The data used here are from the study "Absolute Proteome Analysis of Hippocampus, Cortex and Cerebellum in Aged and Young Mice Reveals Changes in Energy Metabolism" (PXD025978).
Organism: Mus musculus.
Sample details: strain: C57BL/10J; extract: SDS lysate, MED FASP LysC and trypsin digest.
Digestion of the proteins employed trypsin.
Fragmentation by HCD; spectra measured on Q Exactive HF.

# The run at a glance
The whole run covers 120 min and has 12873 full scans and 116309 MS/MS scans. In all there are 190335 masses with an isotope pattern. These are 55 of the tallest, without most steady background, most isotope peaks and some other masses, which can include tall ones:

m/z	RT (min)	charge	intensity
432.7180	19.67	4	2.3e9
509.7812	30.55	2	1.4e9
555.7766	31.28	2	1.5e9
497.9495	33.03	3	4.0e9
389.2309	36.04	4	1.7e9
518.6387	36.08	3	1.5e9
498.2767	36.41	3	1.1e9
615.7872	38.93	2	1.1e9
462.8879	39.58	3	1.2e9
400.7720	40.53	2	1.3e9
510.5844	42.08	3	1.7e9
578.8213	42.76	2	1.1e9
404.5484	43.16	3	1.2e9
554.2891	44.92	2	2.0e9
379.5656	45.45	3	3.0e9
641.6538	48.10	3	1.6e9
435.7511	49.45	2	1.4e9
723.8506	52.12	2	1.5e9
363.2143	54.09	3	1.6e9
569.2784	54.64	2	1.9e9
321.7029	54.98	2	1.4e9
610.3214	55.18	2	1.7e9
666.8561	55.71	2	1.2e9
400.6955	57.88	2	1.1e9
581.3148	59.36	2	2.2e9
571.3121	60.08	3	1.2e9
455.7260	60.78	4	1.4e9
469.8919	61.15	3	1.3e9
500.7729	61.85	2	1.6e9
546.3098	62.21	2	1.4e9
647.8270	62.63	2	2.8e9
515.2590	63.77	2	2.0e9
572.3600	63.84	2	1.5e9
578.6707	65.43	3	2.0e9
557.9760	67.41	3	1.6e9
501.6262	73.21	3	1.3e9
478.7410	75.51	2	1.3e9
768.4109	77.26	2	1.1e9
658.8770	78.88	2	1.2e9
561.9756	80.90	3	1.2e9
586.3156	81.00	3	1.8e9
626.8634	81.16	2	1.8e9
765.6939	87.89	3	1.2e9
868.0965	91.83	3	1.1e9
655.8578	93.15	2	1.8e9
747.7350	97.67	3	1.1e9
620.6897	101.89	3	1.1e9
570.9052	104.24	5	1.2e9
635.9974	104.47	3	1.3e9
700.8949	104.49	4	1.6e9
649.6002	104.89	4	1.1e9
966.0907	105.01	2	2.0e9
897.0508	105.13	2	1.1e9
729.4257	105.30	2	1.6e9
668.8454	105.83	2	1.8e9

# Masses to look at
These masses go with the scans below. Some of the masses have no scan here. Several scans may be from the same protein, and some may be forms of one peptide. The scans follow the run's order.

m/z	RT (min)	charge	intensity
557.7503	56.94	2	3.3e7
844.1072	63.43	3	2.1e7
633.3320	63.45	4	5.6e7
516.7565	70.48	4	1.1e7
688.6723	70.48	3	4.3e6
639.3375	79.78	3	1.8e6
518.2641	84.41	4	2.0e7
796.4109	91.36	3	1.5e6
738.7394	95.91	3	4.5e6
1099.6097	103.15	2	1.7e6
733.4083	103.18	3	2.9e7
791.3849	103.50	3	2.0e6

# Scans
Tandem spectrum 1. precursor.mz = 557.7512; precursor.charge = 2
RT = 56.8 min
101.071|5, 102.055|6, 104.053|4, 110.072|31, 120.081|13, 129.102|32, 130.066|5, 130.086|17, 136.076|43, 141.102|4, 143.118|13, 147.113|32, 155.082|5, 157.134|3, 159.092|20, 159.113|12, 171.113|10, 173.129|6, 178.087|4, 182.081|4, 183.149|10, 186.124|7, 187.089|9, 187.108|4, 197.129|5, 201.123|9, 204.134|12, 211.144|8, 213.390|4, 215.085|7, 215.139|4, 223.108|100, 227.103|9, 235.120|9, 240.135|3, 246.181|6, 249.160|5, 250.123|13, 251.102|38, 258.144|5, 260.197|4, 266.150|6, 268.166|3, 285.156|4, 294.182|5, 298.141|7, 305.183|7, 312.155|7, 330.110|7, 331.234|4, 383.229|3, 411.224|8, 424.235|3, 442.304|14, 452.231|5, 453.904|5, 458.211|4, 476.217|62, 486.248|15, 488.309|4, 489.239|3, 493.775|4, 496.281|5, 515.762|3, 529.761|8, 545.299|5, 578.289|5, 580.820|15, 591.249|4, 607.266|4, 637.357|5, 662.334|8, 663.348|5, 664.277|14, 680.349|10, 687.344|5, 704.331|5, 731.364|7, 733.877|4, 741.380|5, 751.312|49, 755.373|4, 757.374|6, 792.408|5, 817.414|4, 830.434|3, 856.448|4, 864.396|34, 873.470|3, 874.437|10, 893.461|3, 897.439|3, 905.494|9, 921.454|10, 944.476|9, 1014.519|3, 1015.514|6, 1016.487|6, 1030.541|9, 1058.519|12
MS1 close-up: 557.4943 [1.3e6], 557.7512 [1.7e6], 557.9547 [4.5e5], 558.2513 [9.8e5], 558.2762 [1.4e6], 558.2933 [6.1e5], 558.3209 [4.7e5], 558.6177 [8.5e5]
Explained peaks: 147.113: y1 +K, 250.123: y2 +C, 476.217: y4 +PE, 664.277: y6 +GM, 751.312: y7 +S, 864.396: y8 +L, 251.102: b2 +SY, 129.102: y1-H2O, 130.086: y1-NH3, 458.211: y4-H2O, 223.108: a2, 173.129: internal LS-CO, 201.123: internal LS, 227.103: internal PE, 240.135: internal LSG-H2O, 258.144: internal LSG, 330.110: internal PEC, 102.055: E immonium, 104.053: M immonium, 136.076: Y immonium
Putative peptide: SYLSGMPECK 99%

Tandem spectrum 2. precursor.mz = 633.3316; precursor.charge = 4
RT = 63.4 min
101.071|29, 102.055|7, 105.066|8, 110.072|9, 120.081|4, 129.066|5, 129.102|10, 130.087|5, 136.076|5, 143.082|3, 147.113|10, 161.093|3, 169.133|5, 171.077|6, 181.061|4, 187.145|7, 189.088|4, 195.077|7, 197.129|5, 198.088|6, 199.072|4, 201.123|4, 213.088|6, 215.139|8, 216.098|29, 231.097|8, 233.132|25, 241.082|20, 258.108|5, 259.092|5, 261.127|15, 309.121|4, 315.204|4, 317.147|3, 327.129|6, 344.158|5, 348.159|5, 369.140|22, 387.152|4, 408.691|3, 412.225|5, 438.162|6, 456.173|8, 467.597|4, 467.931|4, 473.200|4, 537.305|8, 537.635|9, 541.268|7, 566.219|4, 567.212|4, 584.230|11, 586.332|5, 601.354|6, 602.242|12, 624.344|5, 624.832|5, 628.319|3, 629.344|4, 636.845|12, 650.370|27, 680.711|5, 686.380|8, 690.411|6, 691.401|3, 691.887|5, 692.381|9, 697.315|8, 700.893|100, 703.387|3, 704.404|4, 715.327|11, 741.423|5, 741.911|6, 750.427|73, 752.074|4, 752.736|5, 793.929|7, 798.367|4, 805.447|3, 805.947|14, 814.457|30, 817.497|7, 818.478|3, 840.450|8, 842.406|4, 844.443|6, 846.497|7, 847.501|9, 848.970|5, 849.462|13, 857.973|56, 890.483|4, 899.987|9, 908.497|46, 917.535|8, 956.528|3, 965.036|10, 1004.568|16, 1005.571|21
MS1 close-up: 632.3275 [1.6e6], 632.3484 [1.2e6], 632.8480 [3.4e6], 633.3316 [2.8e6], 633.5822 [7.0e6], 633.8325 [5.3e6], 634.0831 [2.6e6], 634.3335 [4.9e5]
Explained peaks: 147.113: y1 +K, 650.370: y11++, 700.893: y12++ +T, 467.597: y12+++, 750.427: y13++ +V, 814.457: y14++ +Q, 857.973: y15++ +S, 908.497: y16++ +T, 965.036: y17++ +I, 686.380: y18+++ +Q, 259.092: b2 +EE, 387.152: b3 +Q, 602.242: b5 +SQ, 715.327: b6 +I, 129.102: y1-H2O, 130.087: y1-NH3, 691.887: y12-H2O++, 692.381: y12-NH3++, 741.911: y13-NH3++, 805.447: y14-H2O++, 805.947: y14-NH3++, 848.970: y15-H2O++, 849.462: y15-NH3++, 899.987: y16-NH3++, 956.528: y17-NH3++, 241.082: b2-H2O, 369.140: b3-H2O, 456.173: b4-H2O, 584.230: b5-H2O, 697.315: b6-H2O, 798.367: b7-H2O, 102.055: a1, 231.097: a2, 161.093: internal TS-CO, 171.077: internal TS-H2O, 187.145: internal IT-CO, 189.088: internal TS, 197.129: internal IT-H2O, 198.088: internal QS-H2O, 201.123: internal VT, 215.139: internal IT, 216.098: internal QS, 258.108: internal EQ, 317.147: internal TSQ, 344.158: internal QSQ, 473.200: internal EQSQ, 101.071: Q immonium, 467.931: y12+++ M+1
Putative peptide: EEQSQITSQVTGQIGWRREGIK 99%

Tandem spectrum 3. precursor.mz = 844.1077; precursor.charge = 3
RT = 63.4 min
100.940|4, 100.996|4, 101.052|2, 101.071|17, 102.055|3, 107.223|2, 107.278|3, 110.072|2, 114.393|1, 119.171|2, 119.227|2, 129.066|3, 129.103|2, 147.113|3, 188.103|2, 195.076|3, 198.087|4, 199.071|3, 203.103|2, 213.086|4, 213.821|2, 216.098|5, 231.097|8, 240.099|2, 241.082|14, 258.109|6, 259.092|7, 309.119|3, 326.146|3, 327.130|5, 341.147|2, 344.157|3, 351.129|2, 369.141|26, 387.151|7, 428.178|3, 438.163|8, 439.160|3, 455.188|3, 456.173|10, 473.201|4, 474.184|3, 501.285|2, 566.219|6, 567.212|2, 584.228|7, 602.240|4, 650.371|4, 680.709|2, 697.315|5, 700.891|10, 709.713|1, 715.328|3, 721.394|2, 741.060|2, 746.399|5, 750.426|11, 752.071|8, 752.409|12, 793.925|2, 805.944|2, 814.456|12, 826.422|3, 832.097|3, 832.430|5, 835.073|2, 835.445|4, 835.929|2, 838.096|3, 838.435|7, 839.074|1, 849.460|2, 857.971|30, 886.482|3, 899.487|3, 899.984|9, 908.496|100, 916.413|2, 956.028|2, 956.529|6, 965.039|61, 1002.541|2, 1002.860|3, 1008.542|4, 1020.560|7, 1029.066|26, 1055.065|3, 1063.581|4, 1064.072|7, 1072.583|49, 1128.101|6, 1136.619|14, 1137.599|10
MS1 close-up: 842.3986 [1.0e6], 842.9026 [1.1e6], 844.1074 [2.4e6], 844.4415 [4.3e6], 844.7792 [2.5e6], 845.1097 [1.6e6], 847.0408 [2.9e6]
The same neutral mass as scan 2, at another charge and at about the same time. The peaks in common include scan 2's y1, y11++, y12++, y13++, y14++, y15++, y16++ and y17++.
Explained peaks: 147.113: y1 +K, 501.285: y8++, 650.371: y11++ +GQI, 700.891: y12++ +T, 750.426: y13++ +V, 814.456: y14++ +Q, 857.971: y15++ +S, 908.496: y16++ +T, 965.039: y17++ +I, 1029.066: y18++ +Q, 1072.583: y19++ +S, 1136.619: y20++ +Q, 259.092: b2 +EE, 387.151: b3 +Q, 474.184: b4 +S, 602.240: b5 +Q, 715.328: b6 +I, 129.103: y1-H2O, 805.944: y14-NH3++, 849.460: y15-NH3++, 899.487: y16-H2O++, 899.984: y16-NH3++, 956.028: y17-H2O++, 956.529: y17-NH3++, 1020.560: y18-NH3++, 1063.581: y19-H2O++, 1064.072: y19-NH3++, 1128.101: y20-NH3++, 241.082: b2-H2O, 369.141: b3-H2O, 456.173: b4-H2O, 584.228: b5-H2O, 697.315: b6-H2O, 102.055: a1, 231.097: a2, 838.096: parent-H2O+++, 838.435: parent-NH3+++, 188.103: internal QS-CO, 198.087: internal QS-H2O, 216.098: internal QS, 240.099: internal EQ-H2O, 258.109: internal EQ, 326.146: internal QSQ-H2O, 344.157: internal QSQ, 473.201: internal EQSQ, 101.071: Q immonium
Putative peptide: EEQSQITSQVTGQIGWRREGIK 99%

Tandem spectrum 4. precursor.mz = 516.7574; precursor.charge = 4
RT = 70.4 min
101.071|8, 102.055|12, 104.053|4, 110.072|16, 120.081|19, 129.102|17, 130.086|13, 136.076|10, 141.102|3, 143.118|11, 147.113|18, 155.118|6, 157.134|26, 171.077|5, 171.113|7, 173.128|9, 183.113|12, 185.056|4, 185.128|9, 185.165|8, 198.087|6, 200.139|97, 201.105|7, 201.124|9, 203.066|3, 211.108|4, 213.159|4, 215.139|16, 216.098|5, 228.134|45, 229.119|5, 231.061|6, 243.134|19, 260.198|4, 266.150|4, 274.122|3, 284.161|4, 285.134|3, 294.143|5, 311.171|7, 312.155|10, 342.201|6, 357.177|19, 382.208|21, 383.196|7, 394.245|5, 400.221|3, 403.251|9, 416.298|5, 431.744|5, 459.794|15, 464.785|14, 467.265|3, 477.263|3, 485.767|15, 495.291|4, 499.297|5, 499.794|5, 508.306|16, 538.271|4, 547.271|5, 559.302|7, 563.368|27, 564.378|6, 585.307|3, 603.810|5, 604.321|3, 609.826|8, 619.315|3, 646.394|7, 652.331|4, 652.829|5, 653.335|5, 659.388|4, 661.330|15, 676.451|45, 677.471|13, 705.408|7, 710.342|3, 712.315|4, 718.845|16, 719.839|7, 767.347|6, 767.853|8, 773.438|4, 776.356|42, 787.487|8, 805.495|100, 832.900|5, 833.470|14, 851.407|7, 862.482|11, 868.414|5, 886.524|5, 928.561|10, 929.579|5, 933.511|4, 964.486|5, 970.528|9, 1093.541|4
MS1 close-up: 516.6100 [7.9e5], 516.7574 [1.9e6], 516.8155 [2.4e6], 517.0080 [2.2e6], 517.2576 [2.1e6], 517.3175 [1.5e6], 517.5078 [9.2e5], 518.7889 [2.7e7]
Explained peaks: 147.113: y1 +K, 705.408: y6, 833.470: y7 +Q, 970.528: y8 +H, 485.767: y8++, 559.302: y9++ +F, 609.826: y10++ +T, 661.330: y11++ +C, 718.845: y12++ +D, 776.356: y13++ +D, 832.900: y14++ +I, 868.414: y15++ +A, 216.098: b2 +QS, 400.221: b4 +IA, 129.102: y1-H2O, 130.086: y1-NH3, 652.331: y11-H2O++, 767.347: y13-H2O++, 198.087: b2-H2O, 311.171: b3-H2O, 312.155: b3-NH3, 382.208: b4-H2O, 383.196: b4-NH3, 495.291: b5-H2O, 101.071: a1, 110.072: H immonium, 120.081: F immonium, 652.829: y11-H2O++ M+1, 653.335: y11-H2O++ M+2, 767.853: y13-H2O++ M+1
Putative peptide: QSIAIDDCTFHQCVRLSK 99%
Likely also present: NLEIFRLK/2 at m/z 516.82, with 228.134: b2, 260.198: y2, 357.177: b3, 416.298: y3, 563.368: y4, 676.451: y5, 773.438: b6, 805.495: y6

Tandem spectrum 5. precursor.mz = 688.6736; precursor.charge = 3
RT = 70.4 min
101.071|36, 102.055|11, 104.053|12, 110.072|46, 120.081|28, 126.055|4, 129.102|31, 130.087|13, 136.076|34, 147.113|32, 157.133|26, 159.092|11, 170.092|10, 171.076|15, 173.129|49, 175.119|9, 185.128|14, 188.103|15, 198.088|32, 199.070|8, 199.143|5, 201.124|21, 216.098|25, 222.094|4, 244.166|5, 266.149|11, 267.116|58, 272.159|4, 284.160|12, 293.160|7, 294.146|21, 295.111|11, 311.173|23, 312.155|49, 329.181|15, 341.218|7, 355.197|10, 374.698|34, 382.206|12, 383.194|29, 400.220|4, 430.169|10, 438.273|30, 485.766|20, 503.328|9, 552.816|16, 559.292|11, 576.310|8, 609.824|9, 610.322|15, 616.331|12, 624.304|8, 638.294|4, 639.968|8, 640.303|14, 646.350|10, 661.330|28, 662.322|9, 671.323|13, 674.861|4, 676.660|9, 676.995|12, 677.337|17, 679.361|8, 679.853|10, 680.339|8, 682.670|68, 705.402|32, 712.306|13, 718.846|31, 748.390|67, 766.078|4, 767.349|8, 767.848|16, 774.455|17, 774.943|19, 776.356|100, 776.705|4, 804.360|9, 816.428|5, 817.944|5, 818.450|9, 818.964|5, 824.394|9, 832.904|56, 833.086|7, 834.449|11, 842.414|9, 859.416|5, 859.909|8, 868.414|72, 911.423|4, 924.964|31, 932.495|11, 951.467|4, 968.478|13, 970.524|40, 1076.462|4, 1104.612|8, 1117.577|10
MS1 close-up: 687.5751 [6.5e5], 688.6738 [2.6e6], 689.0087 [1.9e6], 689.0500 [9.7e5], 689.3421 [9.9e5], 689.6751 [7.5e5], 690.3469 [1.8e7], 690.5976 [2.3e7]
Same neutral mass as scan 4, in a different charge state and at about the same time. Recurring here: scan 4's y8++, y9++, y10++, y11++, y12++, y13++, y14++ and y15++.
Explained peaks: 147.113: y1 +K, 503.328: y4 +RLS, 705.402: y6 +CV, 970.524: y8 +HQ, 485.766: y8++, 1117.577: y9 +F, 559.292: y9++, 609.824: y10++ +T, 661.330: y11++ +C, 718.846: y12++ +D, 776.356: y13++ +D, 832.904: y14++ +I, 868.414: y15++ +A, 924.964: y16++ +I, 968.478: y17++ +S, 216.098: b2 +QS, 329.181: b3 +I, 400.220: b4 +A, 129.102: y1-H2O, 130.087: y1-NH3, 816.428: y7-NH3, 767.349: y13-H2O++, 767.848: y13-NH3++, 824.394: y14-NH3++, 859.416: y15-H2O++, 859.909: y15-NH3++, 198.088: b2-H2O, 199.070: b2-NH3, 311.173: b3-H2O, 312.155: b3-NH3, 382.206: b4-H2O, 383.194: b4-NH3, 610.322: b6-H2O, 1076.462: b10-H2O, 101.071: a1, 188.103: a2, 682.670: parent-H2O+++, 157.133: internal IA-CO, 173.129: internal SI-CO, 185.128: internal IA, 201.124: internal SI, 272.159: internal SIA, 110.072: H immonium, 120.081: F immonium
Putative peptide: QSIAIDDCTFHQCVRLSK 99%

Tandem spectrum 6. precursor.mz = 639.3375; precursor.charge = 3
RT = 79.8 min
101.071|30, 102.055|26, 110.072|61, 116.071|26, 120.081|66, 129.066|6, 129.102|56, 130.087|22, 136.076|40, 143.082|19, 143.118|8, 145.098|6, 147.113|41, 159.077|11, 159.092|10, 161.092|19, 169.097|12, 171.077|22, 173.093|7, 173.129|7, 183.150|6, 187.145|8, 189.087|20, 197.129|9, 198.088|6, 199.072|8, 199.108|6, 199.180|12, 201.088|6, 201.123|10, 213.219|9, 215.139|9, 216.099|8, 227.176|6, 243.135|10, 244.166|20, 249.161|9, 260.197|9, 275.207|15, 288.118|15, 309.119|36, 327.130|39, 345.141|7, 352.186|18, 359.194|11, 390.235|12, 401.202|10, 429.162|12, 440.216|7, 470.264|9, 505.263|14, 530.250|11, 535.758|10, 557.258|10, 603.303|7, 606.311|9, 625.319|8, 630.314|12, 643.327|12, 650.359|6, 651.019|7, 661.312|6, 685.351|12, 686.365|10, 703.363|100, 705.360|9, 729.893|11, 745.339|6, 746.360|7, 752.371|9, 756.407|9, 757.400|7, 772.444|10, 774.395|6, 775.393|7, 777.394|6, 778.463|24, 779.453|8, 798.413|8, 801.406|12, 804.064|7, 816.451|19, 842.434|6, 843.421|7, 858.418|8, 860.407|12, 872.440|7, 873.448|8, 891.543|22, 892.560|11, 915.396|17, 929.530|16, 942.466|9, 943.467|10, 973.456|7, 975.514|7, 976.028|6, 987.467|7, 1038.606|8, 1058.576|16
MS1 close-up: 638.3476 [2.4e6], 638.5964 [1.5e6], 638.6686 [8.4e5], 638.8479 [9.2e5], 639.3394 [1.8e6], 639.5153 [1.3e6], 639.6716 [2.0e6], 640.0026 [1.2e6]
Explained peaks: 147.113: y1 +K, 275.207: y2 +K, 390.235: y3 +D, 505.263: y4 +N(+0.98), 606.311: y5 +T, 703.363: y6 +P, 352.186: y6++, 816.451: y7 +L, 929.530: y8 +L, 1058.576: y9 +E, 686.365: y12++ +AEI, 729.893: y13++ +S, 345.141: b3 +ESQ, 745.339: b7, 858.418: b8 +I, 987.467: b9 +E, 129.102: y1-H2O, 130.087: y1-NH3, 685.351: y6-H2O, 199.072: b2-H2O, 327.130: b3-H2O, 440.216: b4-H2O, 102.055: a1, 189.087: a2, 288.118: internal SAE, 401.202: internal ISAE, 429.162: internal PTN(+0.98)D, 557.258: internal PTN(+0.98)DK, 101.071: Q immonium
Putative peptide: ESQISAEIELLPTN(+0.98)DKK 99%

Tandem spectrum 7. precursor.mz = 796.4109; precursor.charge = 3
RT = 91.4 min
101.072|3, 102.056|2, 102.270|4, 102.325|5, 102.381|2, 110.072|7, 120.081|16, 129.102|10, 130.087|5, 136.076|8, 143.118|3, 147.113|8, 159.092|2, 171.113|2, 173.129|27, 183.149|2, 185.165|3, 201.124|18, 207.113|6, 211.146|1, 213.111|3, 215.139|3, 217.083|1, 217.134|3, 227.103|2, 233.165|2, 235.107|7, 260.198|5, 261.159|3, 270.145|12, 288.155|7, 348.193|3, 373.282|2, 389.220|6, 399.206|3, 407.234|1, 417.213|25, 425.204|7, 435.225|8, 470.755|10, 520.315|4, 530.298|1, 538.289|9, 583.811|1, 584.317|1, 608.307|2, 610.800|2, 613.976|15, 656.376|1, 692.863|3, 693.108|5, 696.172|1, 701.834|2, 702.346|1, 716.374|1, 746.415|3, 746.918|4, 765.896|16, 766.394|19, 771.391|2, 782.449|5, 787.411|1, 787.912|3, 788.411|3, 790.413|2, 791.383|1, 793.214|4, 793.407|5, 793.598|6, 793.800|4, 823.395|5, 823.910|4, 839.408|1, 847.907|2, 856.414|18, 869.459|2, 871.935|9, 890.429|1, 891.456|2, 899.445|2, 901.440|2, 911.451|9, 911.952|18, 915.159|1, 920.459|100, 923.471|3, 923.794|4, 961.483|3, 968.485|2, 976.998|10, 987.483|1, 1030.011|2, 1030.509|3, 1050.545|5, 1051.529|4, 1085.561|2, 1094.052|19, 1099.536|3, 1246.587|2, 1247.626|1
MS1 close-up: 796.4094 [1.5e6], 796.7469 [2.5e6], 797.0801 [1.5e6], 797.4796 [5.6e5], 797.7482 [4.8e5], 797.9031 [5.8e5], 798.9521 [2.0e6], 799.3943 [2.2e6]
Explained peaks: 147.113: y1 +K, 765.896: y12++, 823.395: y13++ +D, 871.935: y14++ +P, 920.459: y15++ +P, 976.998: y16++ +I, 1050.545: y17++ +F, 1094.052: y18++ +S, 201.124: b2 +SI, 288.155: b3 +S, 435.225: b4 +F, 129.102: y1-H2O, 130.087: y1-NH3, 911.451: y15-H2O++, 911.952: y15-NH3++, 968.485: y16-NH3++, 270.145: b3-H2O, 417.213: b4-H2O, 530.298: b5-H2O, 173.129: a2, 790.413: parent-H2O+++, 183.149: internal IP-CO, 207.113: internal SF-CO, 211.146: internal IP, 233.165: internal FI-CO, 235.107: internal SF, 261.159: internal FI, 348.193: internal ISF, 102.056: E immonium, 120.081: F immonium, 136.076: Y immonium, 766.394: y12++ M+1
Putative peptide: SISFIPPDGEFELMRYRTTK 90%

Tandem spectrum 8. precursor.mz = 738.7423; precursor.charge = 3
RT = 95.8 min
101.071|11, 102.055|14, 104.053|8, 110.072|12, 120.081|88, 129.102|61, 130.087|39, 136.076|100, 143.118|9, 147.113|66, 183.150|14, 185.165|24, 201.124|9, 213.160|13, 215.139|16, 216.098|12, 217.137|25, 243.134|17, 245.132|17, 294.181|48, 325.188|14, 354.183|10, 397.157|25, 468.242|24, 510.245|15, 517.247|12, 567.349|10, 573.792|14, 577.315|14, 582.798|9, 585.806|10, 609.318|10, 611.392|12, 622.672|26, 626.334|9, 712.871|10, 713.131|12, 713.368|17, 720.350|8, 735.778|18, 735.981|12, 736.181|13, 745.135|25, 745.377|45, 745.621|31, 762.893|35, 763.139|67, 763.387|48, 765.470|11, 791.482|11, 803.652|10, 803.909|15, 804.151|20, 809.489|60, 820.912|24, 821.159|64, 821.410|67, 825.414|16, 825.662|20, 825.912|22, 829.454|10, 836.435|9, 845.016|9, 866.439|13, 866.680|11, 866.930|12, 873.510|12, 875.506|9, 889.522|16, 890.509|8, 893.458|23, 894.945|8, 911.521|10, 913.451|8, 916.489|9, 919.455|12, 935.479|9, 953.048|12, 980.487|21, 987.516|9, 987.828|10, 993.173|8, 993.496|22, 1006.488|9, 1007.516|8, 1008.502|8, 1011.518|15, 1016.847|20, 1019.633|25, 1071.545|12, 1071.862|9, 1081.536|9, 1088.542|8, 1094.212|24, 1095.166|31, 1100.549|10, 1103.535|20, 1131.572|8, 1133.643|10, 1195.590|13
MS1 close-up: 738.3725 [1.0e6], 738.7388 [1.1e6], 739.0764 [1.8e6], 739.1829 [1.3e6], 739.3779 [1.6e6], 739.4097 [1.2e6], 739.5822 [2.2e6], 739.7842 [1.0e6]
Explained peaks: 147.113: y1 +K, 397.157: y3 +CM(+15.99), 510.245: y4 +I, 609.318: y5 +V, 836.435: y7 +VQ, 893.458: y8 +G, 980.487: y9 +S, 1081.536: y10 +T, 1195.590: y11 +N, 243.134: b2 +IE, 611.392: b5 +VRI, 809.489: b7 +PT, 1019.633: b9 +PL, 129.102: y1-H2O, 130.087: y1-NH3, 720.350: y6-NH3, 916.489: y9-CH4SO, 745.377: y14-NH3++, 791.482: b7-H2O, 889.522: b8-NH3, 215.139: a2, 325.188: internal PLN, 101.071: Q immonium, 102.055: E immonium, 104.053: M immonium
Putative peptide: IEVRIPTPLNTSGVQVICM(+15.99)K 99%

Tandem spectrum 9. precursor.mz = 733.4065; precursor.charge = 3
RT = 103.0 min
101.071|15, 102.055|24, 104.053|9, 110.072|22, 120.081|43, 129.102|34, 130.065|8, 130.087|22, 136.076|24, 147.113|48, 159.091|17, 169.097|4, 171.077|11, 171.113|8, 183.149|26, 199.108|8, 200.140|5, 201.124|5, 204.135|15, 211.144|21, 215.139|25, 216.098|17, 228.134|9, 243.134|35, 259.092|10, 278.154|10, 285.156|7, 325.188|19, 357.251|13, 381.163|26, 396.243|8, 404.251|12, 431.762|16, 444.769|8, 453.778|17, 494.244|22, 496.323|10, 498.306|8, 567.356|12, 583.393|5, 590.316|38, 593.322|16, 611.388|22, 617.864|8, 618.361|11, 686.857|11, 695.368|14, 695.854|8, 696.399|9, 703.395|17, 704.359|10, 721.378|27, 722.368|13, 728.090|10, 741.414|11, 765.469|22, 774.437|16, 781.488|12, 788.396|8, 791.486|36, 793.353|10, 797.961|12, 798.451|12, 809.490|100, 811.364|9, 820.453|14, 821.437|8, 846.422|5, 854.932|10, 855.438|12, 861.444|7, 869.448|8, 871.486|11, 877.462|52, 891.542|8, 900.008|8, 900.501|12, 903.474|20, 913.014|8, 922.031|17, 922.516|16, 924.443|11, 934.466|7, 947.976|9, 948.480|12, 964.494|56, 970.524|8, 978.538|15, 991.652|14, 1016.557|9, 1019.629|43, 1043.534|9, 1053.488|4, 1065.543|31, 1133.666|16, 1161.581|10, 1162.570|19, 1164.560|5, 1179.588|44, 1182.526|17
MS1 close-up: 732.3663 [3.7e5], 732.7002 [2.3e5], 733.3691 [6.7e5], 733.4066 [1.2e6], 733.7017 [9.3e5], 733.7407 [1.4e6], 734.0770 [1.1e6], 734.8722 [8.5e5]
Compared with scan 8, the neutral mass is about 16.01 Da lighter. Shared peaks include that scan's b2, b5, b7, b9 and y1. Shifted by that mass: scan 8's y4 to 494.244, y5 to 593.322, y8 to 877.462, y9 to 964.494, y10 to 1065.543.
Explained peaks: 147.113: y1 +K, 278.154: y2 +M, 381.163: y3 +C, 494.244: y4 +I, 593.322: y5 +V, 721.378: y6 +Q, 820.453: y7 +V, 877.462: y8 +G, 964.494: y9 +S, 1065.543: y10 +T, 1179.588: y11 +N, 695.368: y13++ +PL, 978.538: y18++, 243.134: b2 +IE, 498.306: b4 +VR, 611.388: b5 +I, 809.490: b7 +PT, 453.778: b8++ +P, 1019.629: b9 +L, 1133.666: b10 +N, 617.864: b11++ +T, 129.102: y1-H2O, 130.087: y1-NH3, 704.359: y6-NH3, 1161.581: y11-H2O, 1162.570: y11-NH3, 686.857: y13-NH3++, 791.486: b7-H2O, 396.243: b7-H2O++, 444.769: b8-H2O++, 215.139: a2, 583.393: a5, 171.113: internal PT-CO, 183.149: internal IP-CO, 199.108: internal PT, 200.140: internal LN-CO, 211.144: internal IP, 216.098: internal NT, 228.134: internal LN, 285.156: internal GVQ, 325.188: internal PLN, 101.071: Q immonium, 102.055: E immonium, 104.053: M immonium, 618.361: b11++ M+1
Putative peptide: IEVRIPTPLNTSGVQVICMK 99%
Likely also present: VHEENTTIEELEALGESLGK/3 at m/z 733.37, with 204.135: y2, 404.251: y4, 590.316: y6, 703.395: y7, 774.437: y8, 811.364: b7, 903.474: y9, 924.443: b8, 1016.557: y10, 1053.488: b9, 1182.526: b10

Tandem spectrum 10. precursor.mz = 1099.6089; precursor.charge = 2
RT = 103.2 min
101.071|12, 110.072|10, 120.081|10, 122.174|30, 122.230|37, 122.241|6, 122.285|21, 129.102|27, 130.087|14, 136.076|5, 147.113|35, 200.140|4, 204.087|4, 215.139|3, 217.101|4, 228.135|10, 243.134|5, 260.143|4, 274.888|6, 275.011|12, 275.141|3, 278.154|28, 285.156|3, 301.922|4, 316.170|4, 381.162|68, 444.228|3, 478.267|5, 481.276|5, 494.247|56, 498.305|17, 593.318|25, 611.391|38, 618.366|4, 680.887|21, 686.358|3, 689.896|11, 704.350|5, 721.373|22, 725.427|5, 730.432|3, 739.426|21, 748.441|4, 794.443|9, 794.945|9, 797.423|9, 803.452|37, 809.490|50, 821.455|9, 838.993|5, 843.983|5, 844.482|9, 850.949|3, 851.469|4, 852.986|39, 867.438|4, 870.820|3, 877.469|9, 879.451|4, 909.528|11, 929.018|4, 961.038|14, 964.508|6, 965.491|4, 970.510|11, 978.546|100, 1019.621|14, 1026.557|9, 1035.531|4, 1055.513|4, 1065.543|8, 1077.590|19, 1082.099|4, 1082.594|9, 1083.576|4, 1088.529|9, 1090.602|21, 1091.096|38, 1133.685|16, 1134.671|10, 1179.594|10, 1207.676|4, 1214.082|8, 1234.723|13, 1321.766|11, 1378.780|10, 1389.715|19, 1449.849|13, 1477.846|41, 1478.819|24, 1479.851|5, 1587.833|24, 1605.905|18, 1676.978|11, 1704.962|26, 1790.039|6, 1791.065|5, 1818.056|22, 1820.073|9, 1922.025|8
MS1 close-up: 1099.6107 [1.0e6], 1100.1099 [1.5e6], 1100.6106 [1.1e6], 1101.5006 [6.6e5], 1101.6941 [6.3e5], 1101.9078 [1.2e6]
Same neutral mass as scan 9, in a different charge state and at about the same time. The peaks in common include scan 9's y4, y5, y6, y8, y9, y10, y11 and y18++.
Explained peaks: 147.113: y1 +K, 278.154: y2 +M, 381.162: y3 +C, 494.247: y4 +I, 593.318: y5 +V, 721.373: y6 +Q, 877.469: y8 +GV, 964.508: y9 +S, 1065.543: y10 +T, 1179.594: y11 +N, 1389.715: y13 +PL, 1587.833: y15 +PT, 850.949: y16++ +I, 929.018: y17++ +R, 978.546: y18++ +V, 243.134: b2 +IE, 498.305: b4 +VR, 611.391: b5 +I, 809.490: b7 +PT, 1019.621: b9 +PL, 1133.685: b10 +N, 1234.723: b11 +T, 1321.766: b12 +S, 1378.780: b13 +G, 689.896: b13++, 1477.846: b14 +V, 739.426: b14++, 1605.905: b15 +Q, 803.452: b15++, 1704.962: b16 +V, 852.986: b16++, 1818.056: b17 +I, 909.528: b17++, 961.038: b18++ +C, 1026.557: b19++ +M, 129.102: y1-H2O, 130.087: y1-NH3, 260.143: y2-H2O, 704.350: y6-NH3, 686.358: y13-H2O++, 481.276: b4-NH3, 680.887: b13-H2O++, 730.432: b14-H2O++, 794.443: b15-H2O++, 794.945: b15-NH3++, 843.983: b16-H2O++, 844.482: b16-NH3++, 215.139: a2, 1449.849: a14, 1676.978: a16, 1090.602: parent-H2O++, 1091.096: parent-NH3++, 200.140: internal LN-CO, 217.101: internal IC, 228.135: internal LN, 285.156: internal GVQ, 316.170: internal VIC, 444.228: internal QVIC, 101.071: Q immonium
Putative peptide: IEVRIPTPLNTSGVQVICMK 99%

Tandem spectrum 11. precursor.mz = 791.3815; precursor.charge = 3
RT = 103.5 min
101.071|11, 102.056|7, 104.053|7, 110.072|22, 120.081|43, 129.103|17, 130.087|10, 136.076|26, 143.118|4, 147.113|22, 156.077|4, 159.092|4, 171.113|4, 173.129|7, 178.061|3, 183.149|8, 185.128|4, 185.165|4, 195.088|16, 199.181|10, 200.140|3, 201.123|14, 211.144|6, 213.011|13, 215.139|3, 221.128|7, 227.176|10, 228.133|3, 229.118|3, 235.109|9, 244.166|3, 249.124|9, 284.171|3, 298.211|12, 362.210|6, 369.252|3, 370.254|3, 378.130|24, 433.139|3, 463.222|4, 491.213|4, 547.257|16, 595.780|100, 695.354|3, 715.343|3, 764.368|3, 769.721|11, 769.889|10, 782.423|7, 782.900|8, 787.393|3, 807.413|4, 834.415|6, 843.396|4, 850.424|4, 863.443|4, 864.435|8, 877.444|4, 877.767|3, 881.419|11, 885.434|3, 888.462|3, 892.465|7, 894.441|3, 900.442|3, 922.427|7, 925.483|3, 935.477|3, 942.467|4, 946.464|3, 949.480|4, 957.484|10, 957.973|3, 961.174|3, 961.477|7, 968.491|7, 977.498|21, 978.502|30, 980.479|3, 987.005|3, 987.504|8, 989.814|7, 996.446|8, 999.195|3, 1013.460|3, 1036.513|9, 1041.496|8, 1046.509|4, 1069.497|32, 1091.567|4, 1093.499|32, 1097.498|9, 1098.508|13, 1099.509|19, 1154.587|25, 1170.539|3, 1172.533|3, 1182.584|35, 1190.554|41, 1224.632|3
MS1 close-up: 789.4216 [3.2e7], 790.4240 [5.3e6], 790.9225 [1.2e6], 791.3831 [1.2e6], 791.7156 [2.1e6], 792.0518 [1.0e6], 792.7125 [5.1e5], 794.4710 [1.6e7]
Explained peaks: 695.354: y5, 881.419: y7 +GE, 996.446: y8 +D, 1093.499: y9 +P, 547.257: y9++, 1190.554: y10 +P, 595.780: y10++, 922.427: b8, 1069.497: b9 +F, 1182.584: b10 +I, 1099.509: b19++, 1172.533: y10-H2O, 1046.509: y18-H2O++, 235.109: a2, 1041.496: a9, 1154.587: a10, 102.056: E immonium, 104.053: M immonium, 120.081: F immonium
Putative peptide: FDSERSISFIPPDGEFELMR 90%

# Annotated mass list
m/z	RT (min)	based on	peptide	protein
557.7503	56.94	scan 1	SYLSGMPECK	Ap2m1
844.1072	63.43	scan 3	EEQSQITSQVTGQIGWRREGIK	Ap2m1
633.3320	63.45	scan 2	EEQSQITSQVTGQIGWRREGIK	Ap2m1
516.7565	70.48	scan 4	QSIAIDDCTFHQCVRLSK	Ap2m1
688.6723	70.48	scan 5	QSIAIDDCTFHQCVRLSK	Ap2m1
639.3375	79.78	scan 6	ESQISAEIELLPTN(+0.98)DKK	Ap2m1
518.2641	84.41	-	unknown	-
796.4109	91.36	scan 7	SISFIPPDGEFELMRYRTTK	Ap2m1
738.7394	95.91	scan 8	IEVRIPTPLNTSGVQVICM(+15.99)K	Ap2m1
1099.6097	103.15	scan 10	IEVRIPTPLNTSGVQVICMK	Ap2m1
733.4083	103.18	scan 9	IEVRIPTPLNTSGVQVICMK	Ap2m1
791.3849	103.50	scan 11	FDSERSISFIPPDGEFELMR	Ap2m1

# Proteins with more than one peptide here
- Scans 1, 2, 3, 4, 5, 6, 7, 8, 9, 10 and 11: 7 peptides of AP-2 complex subunit mu (Ap2m1, P84091). These scans cover residues 146-167, 204-213, 239-281, 320-339 and 363-379 of its 435 residues.